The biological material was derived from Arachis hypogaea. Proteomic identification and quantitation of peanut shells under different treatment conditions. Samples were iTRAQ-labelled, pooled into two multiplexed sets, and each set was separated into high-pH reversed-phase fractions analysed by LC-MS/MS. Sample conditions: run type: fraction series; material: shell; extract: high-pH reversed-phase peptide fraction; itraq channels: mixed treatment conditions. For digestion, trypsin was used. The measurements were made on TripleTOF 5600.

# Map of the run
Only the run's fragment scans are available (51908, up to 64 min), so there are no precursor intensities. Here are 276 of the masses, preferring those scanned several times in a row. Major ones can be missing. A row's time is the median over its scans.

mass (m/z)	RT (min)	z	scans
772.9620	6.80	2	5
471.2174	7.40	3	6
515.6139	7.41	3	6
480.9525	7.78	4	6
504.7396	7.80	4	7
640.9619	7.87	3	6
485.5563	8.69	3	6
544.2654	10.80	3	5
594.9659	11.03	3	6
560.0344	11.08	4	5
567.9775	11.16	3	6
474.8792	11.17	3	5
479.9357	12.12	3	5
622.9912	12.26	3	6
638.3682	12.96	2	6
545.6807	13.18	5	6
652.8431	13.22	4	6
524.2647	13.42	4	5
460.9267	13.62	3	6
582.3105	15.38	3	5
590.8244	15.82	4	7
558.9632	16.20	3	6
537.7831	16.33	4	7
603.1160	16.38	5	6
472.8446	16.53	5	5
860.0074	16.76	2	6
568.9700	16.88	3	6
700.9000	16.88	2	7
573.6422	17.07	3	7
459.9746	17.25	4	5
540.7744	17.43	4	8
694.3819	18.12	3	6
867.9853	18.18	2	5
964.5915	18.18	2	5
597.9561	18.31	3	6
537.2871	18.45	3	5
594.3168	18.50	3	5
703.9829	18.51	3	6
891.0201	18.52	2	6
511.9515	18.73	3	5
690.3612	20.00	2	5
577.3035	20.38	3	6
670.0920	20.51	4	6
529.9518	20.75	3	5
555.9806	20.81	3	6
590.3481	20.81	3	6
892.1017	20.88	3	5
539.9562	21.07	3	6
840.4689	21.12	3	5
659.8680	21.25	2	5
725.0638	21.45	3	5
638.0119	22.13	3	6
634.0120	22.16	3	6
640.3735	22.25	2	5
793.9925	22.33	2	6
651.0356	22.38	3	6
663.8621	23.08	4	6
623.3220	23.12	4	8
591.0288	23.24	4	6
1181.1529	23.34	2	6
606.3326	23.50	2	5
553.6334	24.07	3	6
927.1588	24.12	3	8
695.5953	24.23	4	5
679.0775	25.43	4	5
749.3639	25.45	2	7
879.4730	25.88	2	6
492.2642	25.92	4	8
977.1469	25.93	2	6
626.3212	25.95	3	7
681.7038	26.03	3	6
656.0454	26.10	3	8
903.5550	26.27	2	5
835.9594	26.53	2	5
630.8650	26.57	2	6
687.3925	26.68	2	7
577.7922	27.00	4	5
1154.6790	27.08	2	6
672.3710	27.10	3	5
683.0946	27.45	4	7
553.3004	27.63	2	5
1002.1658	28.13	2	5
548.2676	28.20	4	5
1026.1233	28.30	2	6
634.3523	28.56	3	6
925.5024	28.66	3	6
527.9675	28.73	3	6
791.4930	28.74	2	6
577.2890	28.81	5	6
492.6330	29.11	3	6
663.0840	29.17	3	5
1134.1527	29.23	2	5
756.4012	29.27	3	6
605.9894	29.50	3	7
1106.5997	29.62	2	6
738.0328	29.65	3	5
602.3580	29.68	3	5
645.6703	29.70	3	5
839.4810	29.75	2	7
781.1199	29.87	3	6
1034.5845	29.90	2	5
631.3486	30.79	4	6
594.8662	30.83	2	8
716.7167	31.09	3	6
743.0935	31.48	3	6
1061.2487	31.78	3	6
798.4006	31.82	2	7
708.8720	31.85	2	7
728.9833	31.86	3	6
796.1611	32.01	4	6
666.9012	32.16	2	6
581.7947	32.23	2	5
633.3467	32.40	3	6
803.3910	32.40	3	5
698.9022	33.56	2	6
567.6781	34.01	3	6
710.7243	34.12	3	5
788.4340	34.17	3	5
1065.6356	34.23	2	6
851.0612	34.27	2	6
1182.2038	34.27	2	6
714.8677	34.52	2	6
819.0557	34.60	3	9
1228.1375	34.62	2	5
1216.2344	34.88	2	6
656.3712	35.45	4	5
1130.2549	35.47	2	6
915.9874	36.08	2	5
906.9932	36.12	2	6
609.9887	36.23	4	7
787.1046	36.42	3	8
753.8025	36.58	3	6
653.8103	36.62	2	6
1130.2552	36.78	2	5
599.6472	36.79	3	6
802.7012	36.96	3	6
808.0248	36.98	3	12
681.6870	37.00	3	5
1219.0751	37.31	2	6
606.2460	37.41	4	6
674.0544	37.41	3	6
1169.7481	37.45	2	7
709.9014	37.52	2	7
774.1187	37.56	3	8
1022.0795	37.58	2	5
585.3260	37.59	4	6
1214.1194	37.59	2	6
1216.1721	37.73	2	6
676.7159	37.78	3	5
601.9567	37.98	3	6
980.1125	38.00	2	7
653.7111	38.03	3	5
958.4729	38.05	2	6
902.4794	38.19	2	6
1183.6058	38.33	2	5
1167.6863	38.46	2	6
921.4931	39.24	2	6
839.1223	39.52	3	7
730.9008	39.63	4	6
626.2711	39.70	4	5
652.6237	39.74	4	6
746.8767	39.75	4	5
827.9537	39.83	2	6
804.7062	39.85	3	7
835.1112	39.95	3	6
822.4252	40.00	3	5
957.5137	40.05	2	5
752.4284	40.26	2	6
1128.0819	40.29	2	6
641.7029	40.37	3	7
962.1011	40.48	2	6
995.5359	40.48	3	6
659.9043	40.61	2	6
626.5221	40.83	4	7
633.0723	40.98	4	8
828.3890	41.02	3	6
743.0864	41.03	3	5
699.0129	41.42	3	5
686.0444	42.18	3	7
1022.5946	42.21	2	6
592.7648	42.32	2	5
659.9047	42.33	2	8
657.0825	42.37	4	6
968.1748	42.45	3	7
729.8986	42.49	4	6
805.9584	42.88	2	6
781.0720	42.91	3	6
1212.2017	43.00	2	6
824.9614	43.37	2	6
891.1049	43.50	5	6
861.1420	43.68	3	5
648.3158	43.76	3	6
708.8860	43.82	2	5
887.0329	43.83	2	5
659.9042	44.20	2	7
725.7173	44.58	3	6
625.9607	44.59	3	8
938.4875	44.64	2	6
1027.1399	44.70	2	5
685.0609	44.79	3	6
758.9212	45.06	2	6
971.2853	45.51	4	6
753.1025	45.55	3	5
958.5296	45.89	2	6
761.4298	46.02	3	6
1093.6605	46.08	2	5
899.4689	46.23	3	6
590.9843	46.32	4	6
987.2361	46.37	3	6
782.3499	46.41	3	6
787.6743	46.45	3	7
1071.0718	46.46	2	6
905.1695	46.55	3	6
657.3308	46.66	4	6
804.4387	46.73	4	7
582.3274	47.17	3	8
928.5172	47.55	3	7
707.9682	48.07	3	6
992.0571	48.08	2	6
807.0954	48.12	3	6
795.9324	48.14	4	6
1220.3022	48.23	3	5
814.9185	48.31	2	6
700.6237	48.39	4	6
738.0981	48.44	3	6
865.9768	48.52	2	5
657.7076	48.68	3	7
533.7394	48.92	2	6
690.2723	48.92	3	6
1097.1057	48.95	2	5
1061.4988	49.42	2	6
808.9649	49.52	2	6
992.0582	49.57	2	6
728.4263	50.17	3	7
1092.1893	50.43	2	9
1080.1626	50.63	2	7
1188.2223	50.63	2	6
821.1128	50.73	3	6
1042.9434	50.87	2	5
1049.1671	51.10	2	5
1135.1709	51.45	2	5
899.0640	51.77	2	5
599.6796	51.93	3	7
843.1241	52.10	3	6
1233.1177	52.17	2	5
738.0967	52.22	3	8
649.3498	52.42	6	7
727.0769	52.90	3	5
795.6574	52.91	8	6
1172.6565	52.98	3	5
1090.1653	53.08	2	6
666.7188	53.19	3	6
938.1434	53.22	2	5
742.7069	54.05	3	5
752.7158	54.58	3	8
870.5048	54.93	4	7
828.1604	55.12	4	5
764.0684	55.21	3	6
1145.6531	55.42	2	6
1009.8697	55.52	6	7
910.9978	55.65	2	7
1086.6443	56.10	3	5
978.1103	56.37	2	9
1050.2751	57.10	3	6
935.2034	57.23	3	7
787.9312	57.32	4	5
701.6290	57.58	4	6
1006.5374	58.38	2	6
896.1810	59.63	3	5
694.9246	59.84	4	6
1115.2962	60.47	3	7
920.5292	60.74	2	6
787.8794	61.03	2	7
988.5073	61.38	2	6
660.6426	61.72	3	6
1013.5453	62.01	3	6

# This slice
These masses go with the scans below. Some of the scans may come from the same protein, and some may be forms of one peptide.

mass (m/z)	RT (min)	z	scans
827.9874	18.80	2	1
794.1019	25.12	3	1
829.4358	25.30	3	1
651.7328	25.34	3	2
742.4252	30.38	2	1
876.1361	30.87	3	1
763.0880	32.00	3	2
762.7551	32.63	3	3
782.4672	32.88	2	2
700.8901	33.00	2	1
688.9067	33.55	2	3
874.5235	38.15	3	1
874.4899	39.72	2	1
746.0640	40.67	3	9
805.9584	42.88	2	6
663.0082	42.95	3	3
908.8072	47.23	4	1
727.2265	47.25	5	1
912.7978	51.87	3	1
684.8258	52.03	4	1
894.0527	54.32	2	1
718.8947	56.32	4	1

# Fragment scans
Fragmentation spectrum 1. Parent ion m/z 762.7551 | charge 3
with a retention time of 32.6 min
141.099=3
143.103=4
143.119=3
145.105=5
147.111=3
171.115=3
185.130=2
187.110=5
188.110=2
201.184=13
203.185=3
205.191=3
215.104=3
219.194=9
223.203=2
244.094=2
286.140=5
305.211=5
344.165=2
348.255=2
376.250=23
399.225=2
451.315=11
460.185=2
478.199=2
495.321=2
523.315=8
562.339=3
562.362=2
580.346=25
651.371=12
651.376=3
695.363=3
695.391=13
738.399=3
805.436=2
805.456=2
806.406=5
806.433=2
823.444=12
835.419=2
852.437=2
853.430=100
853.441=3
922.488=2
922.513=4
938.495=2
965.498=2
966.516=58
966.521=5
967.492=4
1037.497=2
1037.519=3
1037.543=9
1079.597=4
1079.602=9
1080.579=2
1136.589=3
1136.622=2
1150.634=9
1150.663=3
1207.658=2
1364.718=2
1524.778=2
Assignments:
y1 451.315
y3 695.391
y4 823.444
y5 922.513
y6 1037.543
y7 1136.622
y8 1207.658
b1 376.250
b2 523.315
b3 580.346
b4 651.376
b5 738.399
b6 853.441
b7 966.521
b8 1079.602
b9 1150.634
b11 1364.718
y4-H2O 805.436
y4-NH3 806.406
b3-H2O 562.339
b6-H2O 835.419
a1 348.255
a2 495.321
internal-AVD 286.140
internal-IAVD 399.225
tag ion 305.211
Match: (+304.21)-AFGASDIIAVDVQDEK(+304.21) (0.99)

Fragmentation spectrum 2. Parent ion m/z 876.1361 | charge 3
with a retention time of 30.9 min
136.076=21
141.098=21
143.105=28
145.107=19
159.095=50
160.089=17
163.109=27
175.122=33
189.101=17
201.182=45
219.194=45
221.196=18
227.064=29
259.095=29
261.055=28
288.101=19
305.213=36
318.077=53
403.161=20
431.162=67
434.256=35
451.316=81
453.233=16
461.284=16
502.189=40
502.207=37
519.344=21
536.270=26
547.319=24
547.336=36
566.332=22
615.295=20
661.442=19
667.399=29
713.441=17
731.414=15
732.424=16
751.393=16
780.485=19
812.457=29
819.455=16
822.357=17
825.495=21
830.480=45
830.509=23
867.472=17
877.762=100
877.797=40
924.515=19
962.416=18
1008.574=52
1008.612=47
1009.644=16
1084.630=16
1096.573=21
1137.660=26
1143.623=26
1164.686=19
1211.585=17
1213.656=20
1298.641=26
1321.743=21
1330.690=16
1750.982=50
Assignments:
y1 451.316
y2 566.332
y3 667.399
y4 780.485
y6 924.515
y8 1096.573
b1 434.256
b2 547.336
b4 731.414
b5 830.480
b8 1143.623
a2 519.344
tag ion 305.213
Match: (+304.21)-ELPSVPTDWSNGDGSLTDK(+304.21) (0.99)

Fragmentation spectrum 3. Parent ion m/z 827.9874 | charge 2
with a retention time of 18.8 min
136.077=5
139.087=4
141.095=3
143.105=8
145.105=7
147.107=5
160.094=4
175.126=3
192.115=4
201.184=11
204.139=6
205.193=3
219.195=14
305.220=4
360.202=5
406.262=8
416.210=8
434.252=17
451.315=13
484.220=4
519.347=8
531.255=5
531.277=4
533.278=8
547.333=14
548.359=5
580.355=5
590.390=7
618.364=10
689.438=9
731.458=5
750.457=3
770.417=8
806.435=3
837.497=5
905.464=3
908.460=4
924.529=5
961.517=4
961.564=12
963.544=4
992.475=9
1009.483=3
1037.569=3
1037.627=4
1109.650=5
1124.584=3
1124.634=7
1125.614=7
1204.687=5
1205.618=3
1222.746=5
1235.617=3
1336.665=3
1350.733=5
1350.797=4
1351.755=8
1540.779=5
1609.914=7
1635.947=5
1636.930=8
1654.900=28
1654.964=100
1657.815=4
Assignments:
y1 451.315
y2 580.355
y4 750.457
y5 837.497
y6 924.529
y7 1037.627
b1 434.252
b2 547.333
b4 731.458
b9 1204.687
a1 406.262
a2 519.347
a3 590.390
Match: (+304.21)-ELALSSGIEK(+304.21) (0.99)

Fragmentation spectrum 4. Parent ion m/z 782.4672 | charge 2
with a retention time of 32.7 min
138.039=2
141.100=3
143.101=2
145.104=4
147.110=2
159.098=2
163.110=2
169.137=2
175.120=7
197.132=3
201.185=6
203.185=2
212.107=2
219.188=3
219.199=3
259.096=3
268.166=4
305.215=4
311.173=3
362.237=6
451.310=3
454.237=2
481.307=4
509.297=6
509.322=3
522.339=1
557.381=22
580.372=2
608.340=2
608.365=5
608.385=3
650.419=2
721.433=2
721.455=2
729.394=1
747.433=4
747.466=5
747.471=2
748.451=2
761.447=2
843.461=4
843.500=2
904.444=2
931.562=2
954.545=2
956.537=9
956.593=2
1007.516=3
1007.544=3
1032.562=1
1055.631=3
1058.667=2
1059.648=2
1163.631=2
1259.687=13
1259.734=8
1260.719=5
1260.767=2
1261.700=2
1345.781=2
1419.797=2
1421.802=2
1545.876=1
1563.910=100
Assignments:
y1 175.120
y5 557.381
y8 843.461
y9 956.537
y10 1055.631
b1 362.237
b2 509.297
b3 608.365
b4 721.455
b7 1007.544
b9 1163.631
b10-NH3 1259.687
a2 481.307
a3 580.372
prec 1563.910
Match: (+304.21)-GFVLGNDGVLLR (0.99)

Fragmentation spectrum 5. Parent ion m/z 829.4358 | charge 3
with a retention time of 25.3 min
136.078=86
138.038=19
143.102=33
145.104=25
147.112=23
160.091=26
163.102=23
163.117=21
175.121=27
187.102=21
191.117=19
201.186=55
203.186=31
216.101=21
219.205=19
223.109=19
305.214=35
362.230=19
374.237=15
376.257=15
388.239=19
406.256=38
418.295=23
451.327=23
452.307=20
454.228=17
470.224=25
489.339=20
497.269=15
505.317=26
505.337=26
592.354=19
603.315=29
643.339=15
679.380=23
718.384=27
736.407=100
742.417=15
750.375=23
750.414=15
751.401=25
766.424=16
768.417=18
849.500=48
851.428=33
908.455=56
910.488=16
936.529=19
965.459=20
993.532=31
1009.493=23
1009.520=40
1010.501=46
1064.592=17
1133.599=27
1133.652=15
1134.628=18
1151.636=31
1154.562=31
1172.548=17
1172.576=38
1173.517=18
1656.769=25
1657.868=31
Assignments:
y1 175.121
y5 603.315
y6 750.375
y7 851.428
y8 908.455
y9 1009.493
y10 1172.576
b1 406.256
b2 505.337
b3 592.354
b4 679.380
b5 736.407
b6 849.500
b7 936.529
b8 993.532
b9 1064.592
b10 1151.636
y10-H2O 1154.562
b10-H2O 1133.599
imm. Y 136.078
Match: (+304.21)-TVSSGISGASYYTGTFNTVNR (0.99)

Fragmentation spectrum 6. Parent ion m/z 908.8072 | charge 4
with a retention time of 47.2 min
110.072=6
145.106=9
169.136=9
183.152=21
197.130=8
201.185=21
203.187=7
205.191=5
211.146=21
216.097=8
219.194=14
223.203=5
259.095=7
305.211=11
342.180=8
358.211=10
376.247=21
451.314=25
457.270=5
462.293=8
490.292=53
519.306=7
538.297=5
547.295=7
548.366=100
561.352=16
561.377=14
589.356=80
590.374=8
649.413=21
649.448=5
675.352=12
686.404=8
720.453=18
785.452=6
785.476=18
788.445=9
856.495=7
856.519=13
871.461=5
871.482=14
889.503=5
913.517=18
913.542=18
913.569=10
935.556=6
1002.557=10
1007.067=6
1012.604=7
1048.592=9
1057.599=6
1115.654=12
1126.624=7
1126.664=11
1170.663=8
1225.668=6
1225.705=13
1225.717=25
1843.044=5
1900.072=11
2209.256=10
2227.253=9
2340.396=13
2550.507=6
Assignments:
y1 451.314
y2 548.366
y3 649.413
y4 720.453
y6 935.556
b1 376.247
b2 490.292
b3 589.356
b4 686.404
b5 785.476
b6 856.519
b7 913.542
b8 1012.604
b9 1126.664
b10 1225.717
b17 1843.044
b18 1900.072
b19++ 1007.067
b20++ 1057.599
b21 2227.253
b22 2340.396
b24 2550.507
b17-NH3++ 913.517
b20-H2O++ 1048.592
b21-H2O 2209.256
a2 462.293
a3 561.377
internal-VP 197.130
internal-SQ 216.097
internal-PLF 358.211
internal-PVAGVN 538.297
internal-PVVGGH 547.295
imm. H 110.072
tag ion 305.211
Match: (+304.21)-ANVPVAGVNVPVVGGHAGITILPLFSQATPK(+304.21) (0.99)

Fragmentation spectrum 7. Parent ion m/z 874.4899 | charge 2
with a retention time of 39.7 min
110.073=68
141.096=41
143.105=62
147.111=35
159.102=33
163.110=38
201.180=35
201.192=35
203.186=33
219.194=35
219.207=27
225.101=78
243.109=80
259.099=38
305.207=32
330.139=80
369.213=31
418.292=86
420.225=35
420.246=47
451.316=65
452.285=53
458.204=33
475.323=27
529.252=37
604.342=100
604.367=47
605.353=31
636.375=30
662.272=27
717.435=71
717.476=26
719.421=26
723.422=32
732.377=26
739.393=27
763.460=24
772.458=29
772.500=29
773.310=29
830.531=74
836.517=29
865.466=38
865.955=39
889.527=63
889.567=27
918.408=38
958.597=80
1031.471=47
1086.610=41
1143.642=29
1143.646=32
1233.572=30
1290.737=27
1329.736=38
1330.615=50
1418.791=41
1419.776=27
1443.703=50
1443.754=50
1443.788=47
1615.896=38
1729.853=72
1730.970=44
Assignments:
y2 243.109
y3 330.139
y4 458.204
y8 918.408
y9 1031.471
y12 1330.615
b1 418.292
b2 475.323
b3 604.367
b4 717.435
b5 830.531
b6 958.597
b8 1143.646
b9 1290.737
b10 1418.791
y2-H2O 225.101
y7-NH3 773.310
prec-H2O++ 865.466
prec-NH3++ 865.955
imm. H 110.073
Match: (+304.21)-LGEILQQGFQSHS (0.99)

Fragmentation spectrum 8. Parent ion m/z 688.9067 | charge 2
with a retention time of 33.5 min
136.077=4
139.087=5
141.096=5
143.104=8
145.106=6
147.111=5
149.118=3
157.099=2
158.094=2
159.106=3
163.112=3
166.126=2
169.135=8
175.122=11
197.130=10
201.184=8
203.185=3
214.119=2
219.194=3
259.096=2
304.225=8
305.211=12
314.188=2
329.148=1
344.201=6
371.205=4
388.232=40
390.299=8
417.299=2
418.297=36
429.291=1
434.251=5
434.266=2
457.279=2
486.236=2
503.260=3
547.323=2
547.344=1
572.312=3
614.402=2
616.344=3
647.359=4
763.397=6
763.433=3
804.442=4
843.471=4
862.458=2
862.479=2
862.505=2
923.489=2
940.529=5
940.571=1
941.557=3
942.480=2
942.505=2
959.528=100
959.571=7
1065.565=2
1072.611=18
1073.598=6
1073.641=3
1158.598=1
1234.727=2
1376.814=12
Assignments:
y1 175.122
y4 388.232
y5 503.260
y6 616.344
y8 862.479
y9 959.528
b1 418.297
y1-NH3 158.094
y3-NH3 314.188
y4-NH3 371.205
y5-NH3 486.236
y9-NH3 942.505
a1 390.299
internal-GV 157.099
internal-PV-CO 169.135
internal-PV 197.130
internal-GGV 214.119
internal-DGGV 329.148
internal-PVFL 457.279
internal-PVFLD 572.312
tag ion 305.211
Match: (+304.21)-IPVFLDGGVR (0.99)

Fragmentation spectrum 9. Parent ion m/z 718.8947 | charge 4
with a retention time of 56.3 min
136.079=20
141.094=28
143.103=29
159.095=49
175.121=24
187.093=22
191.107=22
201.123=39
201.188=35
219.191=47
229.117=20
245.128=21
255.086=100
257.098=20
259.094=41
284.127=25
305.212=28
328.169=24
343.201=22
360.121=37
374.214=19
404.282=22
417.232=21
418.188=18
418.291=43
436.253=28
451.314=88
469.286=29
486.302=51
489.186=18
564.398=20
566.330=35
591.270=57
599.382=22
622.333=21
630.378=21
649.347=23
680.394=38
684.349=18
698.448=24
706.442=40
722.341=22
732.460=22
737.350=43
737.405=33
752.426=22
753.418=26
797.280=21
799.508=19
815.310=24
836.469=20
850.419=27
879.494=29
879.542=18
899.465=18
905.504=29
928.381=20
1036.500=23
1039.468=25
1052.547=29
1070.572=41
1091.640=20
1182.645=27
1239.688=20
Assignments:
y1 175.121
y4 486.302
y5 599.382
y6 698.448
y7 799.508
b1 418.291
b3 680.394
b4 737.405
b5 836.469
b7 1070.572
y4-NH3 469.286
b6-H2O 905.504
b7-H2O 1052.547
tag ion 305.212
Match: (+304.21)-LFDGVSFPAVLSPPPSSATVLPLTR (0.90)

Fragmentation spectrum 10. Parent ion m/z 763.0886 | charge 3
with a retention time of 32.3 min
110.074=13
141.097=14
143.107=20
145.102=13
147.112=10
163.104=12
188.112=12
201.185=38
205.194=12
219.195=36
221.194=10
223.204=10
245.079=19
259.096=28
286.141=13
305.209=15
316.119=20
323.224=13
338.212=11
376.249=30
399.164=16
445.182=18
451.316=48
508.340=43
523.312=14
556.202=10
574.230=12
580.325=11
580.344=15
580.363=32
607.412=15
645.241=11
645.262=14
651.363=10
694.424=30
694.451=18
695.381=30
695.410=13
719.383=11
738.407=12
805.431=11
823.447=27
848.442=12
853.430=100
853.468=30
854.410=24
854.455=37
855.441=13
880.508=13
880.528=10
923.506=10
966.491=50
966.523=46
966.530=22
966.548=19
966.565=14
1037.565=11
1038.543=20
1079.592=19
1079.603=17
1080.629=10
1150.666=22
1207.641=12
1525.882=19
Assignments:
y1 451.316
y2 580.363
y3 695.381
y4 823.447
y8 1207.641
b1 376.249
b2 523.312
b3 580.344
b5 738.407
b6 853.430
b7 966.523
b8 1079.603
y4-H2O 805.431
internal-AVD 286.141
Match: (+304.21)-AFGASDIIAVDVQDEK(+304.21) via the M+1 peak (0.90)

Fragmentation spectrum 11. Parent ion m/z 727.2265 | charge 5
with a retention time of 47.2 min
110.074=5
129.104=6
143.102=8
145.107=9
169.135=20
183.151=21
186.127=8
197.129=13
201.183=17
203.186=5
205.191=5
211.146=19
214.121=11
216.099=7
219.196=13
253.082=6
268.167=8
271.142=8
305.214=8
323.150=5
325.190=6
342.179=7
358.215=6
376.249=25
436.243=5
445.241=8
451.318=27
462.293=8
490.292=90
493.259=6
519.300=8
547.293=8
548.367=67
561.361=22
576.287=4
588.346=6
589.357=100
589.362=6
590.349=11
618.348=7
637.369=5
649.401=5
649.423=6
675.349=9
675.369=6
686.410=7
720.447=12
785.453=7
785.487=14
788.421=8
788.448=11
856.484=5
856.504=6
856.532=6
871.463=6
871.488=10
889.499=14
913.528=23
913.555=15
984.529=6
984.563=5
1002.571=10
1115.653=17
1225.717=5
Same neutral mass as scan 6, at another charge and at about the same time. Recurring here: that scan's b5, b6, b7, b10, y1, y2, y3 and y4.
Assignments:
y1 451.318
y2 548.367
y3 649.423
y4 720.447
b1 376.249
b2 490.292
b3 589.362
b4 686.410
b5 785.487
b6 856.532
b7 913.528
b10 1225.717
y8-H2O++ 589.357
a2 462.293
a3 561.361
internal-VP 197.129
internal-LP 211.146
internal-SQ 216.099
internal-PVA 268.167
internal-GVN 271.142
internal-AGVN 342.179
internal-PLF 358.215
internal-PLFS 445.241
tag ion 305.214
Match: (+304.21)-ANVPVAGVNVPVVGGHAGITILPLFSQATPK(+304.21) (0.90)

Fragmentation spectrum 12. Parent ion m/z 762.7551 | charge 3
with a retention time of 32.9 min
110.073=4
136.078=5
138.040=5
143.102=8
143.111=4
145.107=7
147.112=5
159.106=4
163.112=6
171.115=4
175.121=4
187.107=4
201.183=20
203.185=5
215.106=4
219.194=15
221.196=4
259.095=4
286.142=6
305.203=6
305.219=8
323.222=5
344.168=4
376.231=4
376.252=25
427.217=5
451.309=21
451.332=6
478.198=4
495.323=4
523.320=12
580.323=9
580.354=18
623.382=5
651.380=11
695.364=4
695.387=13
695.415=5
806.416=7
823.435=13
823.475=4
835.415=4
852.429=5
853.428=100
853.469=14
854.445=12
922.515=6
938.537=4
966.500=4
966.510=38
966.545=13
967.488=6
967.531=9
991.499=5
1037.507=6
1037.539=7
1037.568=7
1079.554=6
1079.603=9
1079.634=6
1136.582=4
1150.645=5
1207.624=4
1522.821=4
The same precursor as scan 1 and at about the same time. Shared peaks include scan 1's b6, b7, b8, b9, y3, y4, y5 and y6.
Assignments:
y2 580.354
y3 695.387
y4 823.435
y5 922.515
y6 1037.539
y8 1207.624
b1 376.252
b2 523.320
b4 651.380
b6 853.428
b7 966.510
b8 1079.603
b9 1150.645
y4-NH3 806.416
b6-H2O 835.415
a2 495.323
a4 623.382
internal-AV 171.115
Match: (+304.21)-AFGASDIIAVDVQDEK(+304.21) (0.99)

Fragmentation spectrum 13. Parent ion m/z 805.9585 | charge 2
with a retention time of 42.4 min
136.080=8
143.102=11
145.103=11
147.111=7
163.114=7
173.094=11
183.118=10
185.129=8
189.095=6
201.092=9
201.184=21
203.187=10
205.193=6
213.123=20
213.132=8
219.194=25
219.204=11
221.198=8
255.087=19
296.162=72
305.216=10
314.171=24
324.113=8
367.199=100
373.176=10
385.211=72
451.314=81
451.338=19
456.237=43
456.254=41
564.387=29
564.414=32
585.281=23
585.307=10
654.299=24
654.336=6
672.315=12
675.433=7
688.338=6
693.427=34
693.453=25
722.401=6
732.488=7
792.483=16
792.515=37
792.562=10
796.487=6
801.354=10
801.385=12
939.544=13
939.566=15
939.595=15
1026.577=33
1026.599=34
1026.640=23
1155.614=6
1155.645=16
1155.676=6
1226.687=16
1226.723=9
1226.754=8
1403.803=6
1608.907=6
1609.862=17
Assignments:
y1 451.314
y3 693.453
y4 792.515
y5 939.595
y6 1026.599
y7 1155.645
y8 1226.687
b2 213.123
b3 314.171
b4 385.211
b5 456.237
b6 585.281
b7 672.315
y3-H2O 675.433
b3-H2O 296.162
b4-H2O 367.199
b7-H2O 654.299
b8-H2O 801.385
a2 185.129
Match: (+42.01)-AVTAAESFVEIK(+304.21) (0.99)

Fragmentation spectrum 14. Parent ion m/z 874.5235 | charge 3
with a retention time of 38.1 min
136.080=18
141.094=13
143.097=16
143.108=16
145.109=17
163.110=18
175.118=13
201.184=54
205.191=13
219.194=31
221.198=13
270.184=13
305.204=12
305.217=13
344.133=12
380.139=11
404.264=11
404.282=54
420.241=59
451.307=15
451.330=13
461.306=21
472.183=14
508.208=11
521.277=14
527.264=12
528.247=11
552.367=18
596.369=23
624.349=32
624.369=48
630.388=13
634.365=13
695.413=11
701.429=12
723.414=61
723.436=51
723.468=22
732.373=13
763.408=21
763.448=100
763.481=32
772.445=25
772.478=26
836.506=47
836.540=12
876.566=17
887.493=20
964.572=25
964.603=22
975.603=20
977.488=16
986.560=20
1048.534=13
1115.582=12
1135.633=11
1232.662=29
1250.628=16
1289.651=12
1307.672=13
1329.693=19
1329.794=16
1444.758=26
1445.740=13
Assignments:
y2 552.367
y4 763.448
y6 975.603
b1 404.282
b2 461.306
b3 624.369
b4 723.436
b5 836.506
b6 964.572
b8 1135.633
b9-NH3 1232.662
a3 596.369
Match: (+304.21)-VGYVIQGNNGVAGIVLPNTK(+304.21) (0.99)
Apparently also in the isolation window: (+304.21)-DTLEVDAALIATGR, charge 2, m/z 875.01; its peaks: y1 175.118, y6 630.388, y7 701.429, b4 763.408, y9 887.493, y10 986.560

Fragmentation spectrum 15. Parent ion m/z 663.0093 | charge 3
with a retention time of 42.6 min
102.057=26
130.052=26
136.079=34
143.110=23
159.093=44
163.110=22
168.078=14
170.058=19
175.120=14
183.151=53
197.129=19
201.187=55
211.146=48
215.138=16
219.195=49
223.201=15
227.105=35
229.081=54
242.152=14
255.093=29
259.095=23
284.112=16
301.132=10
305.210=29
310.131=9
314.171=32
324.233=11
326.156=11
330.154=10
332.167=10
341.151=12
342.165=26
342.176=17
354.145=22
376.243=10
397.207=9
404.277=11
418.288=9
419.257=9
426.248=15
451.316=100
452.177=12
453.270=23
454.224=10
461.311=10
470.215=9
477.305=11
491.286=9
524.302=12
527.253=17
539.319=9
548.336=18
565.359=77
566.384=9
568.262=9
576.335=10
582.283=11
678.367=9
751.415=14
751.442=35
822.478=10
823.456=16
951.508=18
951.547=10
Assignments:
y1 451.316
y2 565.359
y3 751.442
y4 822.478
y5 951.508
y12++ 823.456
b2 229.081
b3 342.165
b5 527.253
y2-NH3 548.336
a3 314.171
internal-GEPI 397.207
internal-EPIL 453.270
imm. W 159.093
tag ion 305.210
Match: (+42.01)-GELQGGEPILEAWNK(+304.21) (0.99)

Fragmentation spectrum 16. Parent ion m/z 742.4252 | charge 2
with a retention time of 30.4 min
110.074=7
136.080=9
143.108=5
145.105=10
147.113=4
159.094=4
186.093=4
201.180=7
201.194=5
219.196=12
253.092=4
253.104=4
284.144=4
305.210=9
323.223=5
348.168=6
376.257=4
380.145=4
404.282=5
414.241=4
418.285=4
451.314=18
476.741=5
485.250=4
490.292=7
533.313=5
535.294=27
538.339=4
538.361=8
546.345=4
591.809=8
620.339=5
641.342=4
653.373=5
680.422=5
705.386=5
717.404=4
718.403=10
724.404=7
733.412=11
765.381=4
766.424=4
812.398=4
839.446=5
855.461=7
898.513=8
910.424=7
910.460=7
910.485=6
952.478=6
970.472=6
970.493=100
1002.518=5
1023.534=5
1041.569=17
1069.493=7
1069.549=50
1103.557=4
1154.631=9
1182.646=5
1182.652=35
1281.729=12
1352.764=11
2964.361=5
Assignments:
b1 376.257
b2 490.292
b4 718.403
b5 855.461
b6 970.493
b7 1069.549
b8 1182.646
b9 1281.729
b10 1352.764
b6-H2O 952.478
b6-H2O++ 476.741
a7 1041.569
prec-H2O++ 733.412
imm. H 110.074
Match: (+304.21)-ANLDHDVIVAL (0.99)

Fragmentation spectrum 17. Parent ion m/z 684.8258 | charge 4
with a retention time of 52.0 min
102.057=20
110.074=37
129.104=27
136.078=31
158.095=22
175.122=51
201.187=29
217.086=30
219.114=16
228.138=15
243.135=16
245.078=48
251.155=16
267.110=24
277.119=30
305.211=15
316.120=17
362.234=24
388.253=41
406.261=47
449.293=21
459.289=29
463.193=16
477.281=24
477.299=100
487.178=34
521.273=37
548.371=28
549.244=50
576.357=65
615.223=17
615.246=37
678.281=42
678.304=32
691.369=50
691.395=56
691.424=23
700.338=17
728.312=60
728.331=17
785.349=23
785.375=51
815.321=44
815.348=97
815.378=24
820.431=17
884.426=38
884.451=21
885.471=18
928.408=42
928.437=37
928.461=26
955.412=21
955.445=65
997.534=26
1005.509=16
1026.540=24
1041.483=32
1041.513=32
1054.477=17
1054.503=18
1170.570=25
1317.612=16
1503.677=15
Assignments:
y1 175.122
y4 549.244
y5 678.281
y6 815.348
y7 928.437
y8 1041.513
y9 1170.570
y10 1317.612
y12 1503.677
b1 406.261
b2 477.299
b3 576.357
b4 691.395
b5 820.431
b7 1005.509
y1-NH3 158.095
b2-H2O 459.289
a3 548.371
imm. H 110.074
tag ion 305.211
Match: (+304.21)-TAVDEQGVEDAFELLHEMNER (0.99)

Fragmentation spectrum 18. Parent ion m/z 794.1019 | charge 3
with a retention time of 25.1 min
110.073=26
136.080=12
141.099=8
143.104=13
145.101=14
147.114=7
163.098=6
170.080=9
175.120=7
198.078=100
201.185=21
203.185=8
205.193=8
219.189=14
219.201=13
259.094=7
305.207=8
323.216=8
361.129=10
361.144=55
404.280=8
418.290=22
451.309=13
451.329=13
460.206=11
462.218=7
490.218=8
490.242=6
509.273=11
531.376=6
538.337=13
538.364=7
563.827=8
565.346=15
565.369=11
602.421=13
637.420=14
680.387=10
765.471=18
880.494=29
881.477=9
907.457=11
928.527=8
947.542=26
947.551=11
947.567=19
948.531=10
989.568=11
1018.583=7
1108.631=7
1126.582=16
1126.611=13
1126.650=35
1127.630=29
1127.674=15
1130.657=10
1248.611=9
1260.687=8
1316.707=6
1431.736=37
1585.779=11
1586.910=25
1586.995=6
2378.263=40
Assignments:
y1 451.309
y3 565.369
y4 680.387
y7 947.542
y10 1248.611
b1 418.290
b2 531.376
b3 602.421
b4 765.471
b5 880.494
b7 1130.657
b9 1316.707
b10 1431.736
b12 1585.779
b14++ 907.457
prec 2378.263
imm. H 110.073
Match: (+304.21)-LIAYDHLEGDPGLDGGK(+304.21) via the M+2 peak (0.99)

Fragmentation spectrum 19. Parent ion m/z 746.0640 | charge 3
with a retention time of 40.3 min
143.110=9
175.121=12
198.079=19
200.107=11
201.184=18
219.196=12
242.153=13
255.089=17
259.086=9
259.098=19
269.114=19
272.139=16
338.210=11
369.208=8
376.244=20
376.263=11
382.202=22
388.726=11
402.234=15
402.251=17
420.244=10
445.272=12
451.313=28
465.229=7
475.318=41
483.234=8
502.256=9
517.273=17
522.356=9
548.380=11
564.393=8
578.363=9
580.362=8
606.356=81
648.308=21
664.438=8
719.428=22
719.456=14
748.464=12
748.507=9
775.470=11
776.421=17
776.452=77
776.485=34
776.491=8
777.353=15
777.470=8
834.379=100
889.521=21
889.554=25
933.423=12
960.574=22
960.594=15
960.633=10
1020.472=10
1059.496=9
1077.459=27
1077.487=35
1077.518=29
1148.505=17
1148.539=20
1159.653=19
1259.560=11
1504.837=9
Assignments:
y1 175.121
y3 402.251
y4 517.273
y5 648.308
y6 777.353
y7 834.379
y9 1020.472
y10 1077.487
y11 1148.539
b1 376.244
b2 475.318
b3 606.356
b4 719.456
b5 776.452
b6 889.554
b7 960.594
y2-NH3 272.139
y10-H2O 1059.496
y12-NH3 1259.560
a3 578.363
a5 748.464
Match: (+304.21)-AVMIGLAQAGSVGEMDINR (0.99)

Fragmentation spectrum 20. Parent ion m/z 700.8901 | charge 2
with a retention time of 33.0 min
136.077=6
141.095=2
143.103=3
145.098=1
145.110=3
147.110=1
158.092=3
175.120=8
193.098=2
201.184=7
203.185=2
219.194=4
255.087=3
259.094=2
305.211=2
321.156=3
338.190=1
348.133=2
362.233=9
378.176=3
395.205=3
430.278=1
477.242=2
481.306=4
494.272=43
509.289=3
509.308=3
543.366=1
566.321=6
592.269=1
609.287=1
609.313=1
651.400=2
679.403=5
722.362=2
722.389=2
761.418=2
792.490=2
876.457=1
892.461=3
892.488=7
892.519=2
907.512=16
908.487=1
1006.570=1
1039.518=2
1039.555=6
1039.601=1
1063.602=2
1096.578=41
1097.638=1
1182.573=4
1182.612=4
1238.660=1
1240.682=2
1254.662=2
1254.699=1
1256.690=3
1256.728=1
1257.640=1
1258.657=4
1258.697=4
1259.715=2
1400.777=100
Assignments:
y1 175.120
y3 395.205
y4 494.272
y5 609.287
y6 722.389
y8 892.488
y9 1039.555
b1 362.233
b2 509.308
b3 566.321
b4 679.403
b5 792.490
b6 907.512
b7 1006.570
b8 1063.602
y1-NH3 158.092
y2-NH3 321.156
y3-NH3 378.176
y4-NH3 477.242
y5-NH3 592.269
a2 481.306
prec 1400.777
imm. Y 136.077
tag ion 305.211
Match: (+304.21)-GFGILDVGYR (0.99)

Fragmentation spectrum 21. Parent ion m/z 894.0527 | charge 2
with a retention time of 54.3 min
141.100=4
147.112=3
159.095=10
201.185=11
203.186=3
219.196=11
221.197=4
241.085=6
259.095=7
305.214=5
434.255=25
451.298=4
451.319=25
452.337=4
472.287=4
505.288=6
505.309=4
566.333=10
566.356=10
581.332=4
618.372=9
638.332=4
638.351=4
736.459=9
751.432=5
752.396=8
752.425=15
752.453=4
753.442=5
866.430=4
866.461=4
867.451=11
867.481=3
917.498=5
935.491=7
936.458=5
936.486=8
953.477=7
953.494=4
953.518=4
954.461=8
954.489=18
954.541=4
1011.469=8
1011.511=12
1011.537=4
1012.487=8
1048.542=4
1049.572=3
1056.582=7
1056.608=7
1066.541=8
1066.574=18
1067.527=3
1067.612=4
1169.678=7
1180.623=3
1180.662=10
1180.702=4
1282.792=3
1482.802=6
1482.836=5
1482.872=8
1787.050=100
Assignments:
y4 472.287
y10 1056.608
y11 1169.678
y12 1282.792
b1 434.255
b2 505.288
b3 618.372
prec 1787.050
tag ion 305.214
Match: (+304.21)-EALIAITVAESLPR (0.90)
Apparently also in the isolation window: (+304.21)-EFGIDSLIEEDLGSDWDK(+304.21), charge 3, m/z 892.81; its peaks: y1 451.319, b4 751.432, y3 752.425, b5 866.461, y4 867.451, b7 1066.574

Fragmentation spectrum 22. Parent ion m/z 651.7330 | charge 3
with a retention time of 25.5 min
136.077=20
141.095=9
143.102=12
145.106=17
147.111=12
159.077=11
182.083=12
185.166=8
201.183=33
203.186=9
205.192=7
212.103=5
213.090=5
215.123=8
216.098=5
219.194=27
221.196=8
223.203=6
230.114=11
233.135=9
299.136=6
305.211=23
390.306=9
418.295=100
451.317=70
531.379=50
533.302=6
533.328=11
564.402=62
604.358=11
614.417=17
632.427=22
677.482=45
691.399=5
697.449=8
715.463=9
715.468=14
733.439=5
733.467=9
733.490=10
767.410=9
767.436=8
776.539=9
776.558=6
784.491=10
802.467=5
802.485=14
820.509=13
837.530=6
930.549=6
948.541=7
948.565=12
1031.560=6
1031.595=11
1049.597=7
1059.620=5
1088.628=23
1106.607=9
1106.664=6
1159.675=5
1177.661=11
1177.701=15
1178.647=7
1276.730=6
Assignments:
y1 451.317
y2 564.402
y3 677.482
y4 776.558
b1 418.295
b2 531.379
b3 632.427
b4 733.467
b5 820.509
b6 948.565
b7 1049.597
b9 1177.661
b10 1276.730
b3-H2O 614.417
b4-H2O 715.463
b5-H2O 802.485
b6-H2O 930.549
b7-H2O 1031.595
b8-H2O 1088.628
b9-H2O 1159.675
a1 390.306
internal-TG 159.077
internal-QT-H2O 212.103
internal-SQ 216.098
internal-QT 230.114
tag ion 305.211
Match: (+304.21)-ILTTSQTGAVIIK(+304.21) (0.99)

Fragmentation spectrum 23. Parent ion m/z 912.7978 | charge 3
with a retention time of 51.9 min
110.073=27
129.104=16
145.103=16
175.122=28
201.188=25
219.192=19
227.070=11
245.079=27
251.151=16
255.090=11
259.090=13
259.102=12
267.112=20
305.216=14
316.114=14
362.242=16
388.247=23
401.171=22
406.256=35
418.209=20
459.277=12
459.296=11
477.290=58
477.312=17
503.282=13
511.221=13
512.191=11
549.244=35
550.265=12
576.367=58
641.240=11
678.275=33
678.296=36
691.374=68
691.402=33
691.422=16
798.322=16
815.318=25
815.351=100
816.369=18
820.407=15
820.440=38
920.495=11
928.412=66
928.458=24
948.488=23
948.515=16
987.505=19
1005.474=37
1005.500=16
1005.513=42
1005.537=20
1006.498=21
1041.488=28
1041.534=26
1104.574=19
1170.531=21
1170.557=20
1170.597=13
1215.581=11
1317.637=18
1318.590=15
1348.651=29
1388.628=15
The same neutral mass as scan 17, at another charge and at about the same time. Shared peaks include scan 17's b7, y1, y4, y5, y6, y8, y9 and y10.
Assignments:
y1 175.122
y3 418.209
y4 549.244
y5 678.296
y6 815.351
y7 928.412
y8 1041.534
y9 1170.557
y10 1317.637
b1 406.256
b2 477.290
b3 576.367
b4 691.402
b5 820.440
b6 948.488
b7 1005.513
b8 1104.574
b10 1348.651
y3-NH3 401.171
y6-NH3 798.322
b2-H2O 459.296
b7-H2O 987.505
a6 920.495
internal-DE 245.079
internal-LH 251.151
internal-EDA 316.114
internal-HEMN 512.191
imm. H 110.073
Match: (+304.21)-TAVDEQGVEDAFELLHEMNER (0.99)

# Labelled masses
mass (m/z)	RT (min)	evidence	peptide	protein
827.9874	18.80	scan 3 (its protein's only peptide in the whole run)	(+304.21)-ELALSSGIEK(+304.21)	Ferrochelatase (A0A445DT28) (rests on one peptide)
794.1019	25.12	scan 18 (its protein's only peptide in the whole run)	(+304.21)-LIAYDHLEGDPGLDGGK(+304.21) via the M+2 peak	SEC7 domain-containing protein (A0A444ZAW5) (rests on one peptide)
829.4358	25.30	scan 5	(+304.21)-TVSSGISGASYYTGTFNTVNR	Photosynthesis system II assembly factor Ycf48/Hcf136-like domain-containing protein (A0A445A7Z3)
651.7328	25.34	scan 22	(+304.21)-ILTTSQTGAVIIK(+304.21)	Cupin type-1 domain-containing protein (A0A445DN63)
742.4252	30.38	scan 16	(+304.21)-ANLDHDVIVAL	Malate dehydrogenase (A0A445DYK2)
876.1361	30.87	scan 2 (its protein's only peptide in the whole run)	(+304.21)-ELPSVPTDWSNGDGSLTDK(+304.21)	Conserved oligomeric Golgi complex subunit 2 (A0A445EQU8) (rests on one peptide)
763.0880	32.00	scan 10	(+304.21)-AFGASDIIAVDVQDEK(+304.21) via the M+1 peak	Enoyl reductase (ER) domain-containing protein (A0A445DSZ0)
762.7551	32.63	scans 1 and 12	(+304.21)-AFGASDIIAVDVQDEK(+304.21)	Enoyl reductase (ER) domain-containing protein (A0A445DSZ0)
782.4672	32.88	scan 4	(+304.21)-GFVLGNDGVLLR	Photosynthesis system II assembly factor Ycf48/Hcf136-like domain-containing protein (A0A445A7Z3)
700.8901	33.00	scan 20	(+304.21)-GFGILDVGYR	Photosynthesis system II assembly factor Ycf48/Hcf136-like domain-containing protein (A0A445A7Z3)
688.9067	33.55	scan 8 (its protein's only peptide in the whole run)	(+304.21)-IPVFLDGGVR	(S)-2-hydroxy-acid oxidase (A0A444ZSC4) (rests on one peptide)
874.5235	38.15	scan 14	(+304.21)-VGYVIQGNNGVAGIVLPNTK(+304.21)	Cupin type-1 domain-containing protein (A0A445DN63)
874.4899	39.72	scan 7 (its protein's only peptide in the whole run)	(+304.21)-LGEILQQGFQSHS	Phosphatidate cytidylyltransferase (A0A445DJS7) (rests on one peptide)
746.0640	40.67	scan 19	(+304.21)-AVMIGLAQAGSVGEMDINR	Enoyl reductase (ER) domain-containing protein (A0A445DSZ0)
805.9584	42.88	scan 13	(+42.01)-AVTAAESFVEIK(+304.21)	TauD/TfdA-like domain-containing protein (A0A444Y8W7)
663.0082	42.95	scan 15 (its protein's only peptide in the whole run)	(+42.01)-GELQGGEPILEAWNK(+304.21)	O-methyltransferase domain-containing protein (A0A445ARY4) (rests on one peptide)
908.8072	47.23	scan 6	(+304.21)-ANVPVAGVNVPVVGGHAGITILPLFSQATPK(+304.21)	Malate dehydrogenase (A0A445DYK2)
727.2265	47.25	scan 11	(+304.21)-ANVPVAGVNVPVVGGHAGITILPLFSQATPK(+304.21)	Malate dehydrogenase (A0A445DYK2)
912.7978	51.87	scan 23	(+304.21)-TAVDEQGVEDAFELLHEMNER	Coatomer subunit beta' (A0A444XC74)
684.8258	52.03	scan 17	(+304.21)-TAVDEQGVEDAFELLHEMNER	Coatomer subunit beta' (A0A444XC74)
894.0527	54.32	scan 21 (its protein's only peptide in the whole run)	(+304.21)-EALIAITVAESLPR	Ubiquitin thioesterase OTU (A0A445EB07) (rests on one peptide)
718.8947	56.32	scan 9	(+304.21)-LFDGVSFPAVLSPPPSSATVLPLTR	TauD/TfdA-like domain-containing protein (A0A444Y8W7)

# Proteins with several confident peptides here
- Scans 1, 10, 12 and 19: 2 peptides of Enoyl reductase (ER) domain-containing protein (Ahy_A03g012282, A0A445DSZ0). These scans cover residues 270-285 and 344-362 of its 430 residues.
- Scans 4, 5 and 20: 3 peptides of Photosynthesis system II assembly factor Ycf48/Hcf136-like domain-containing protein (Ahy_B03g067815, A0A445A7Z3). These scans cover residues 247-267, 345-354 and 402-413 of its 416 residues.
- Scans 6, 11 and 16: 2 peptides of Malate dehydrogenase (Ahy_A03g014799, A0A445DYK2). These scans cover residues 194-235 of its 345 residues.
- Scans 9 and 13: 2 peptides of TauD/TfdA-like domain-containing protein (Ahy_B08g094427, A0A444Y8W7). These scans cover residues 2-13 and 19-43 of its 348 residues.
- Scans 14 and 22: 2 peptides of Cupin type-1 domain-containing protein (Ahy_A03g010686, A0A445DN63). These scans cover residues 116-135 and 216-228 of its 416 residues.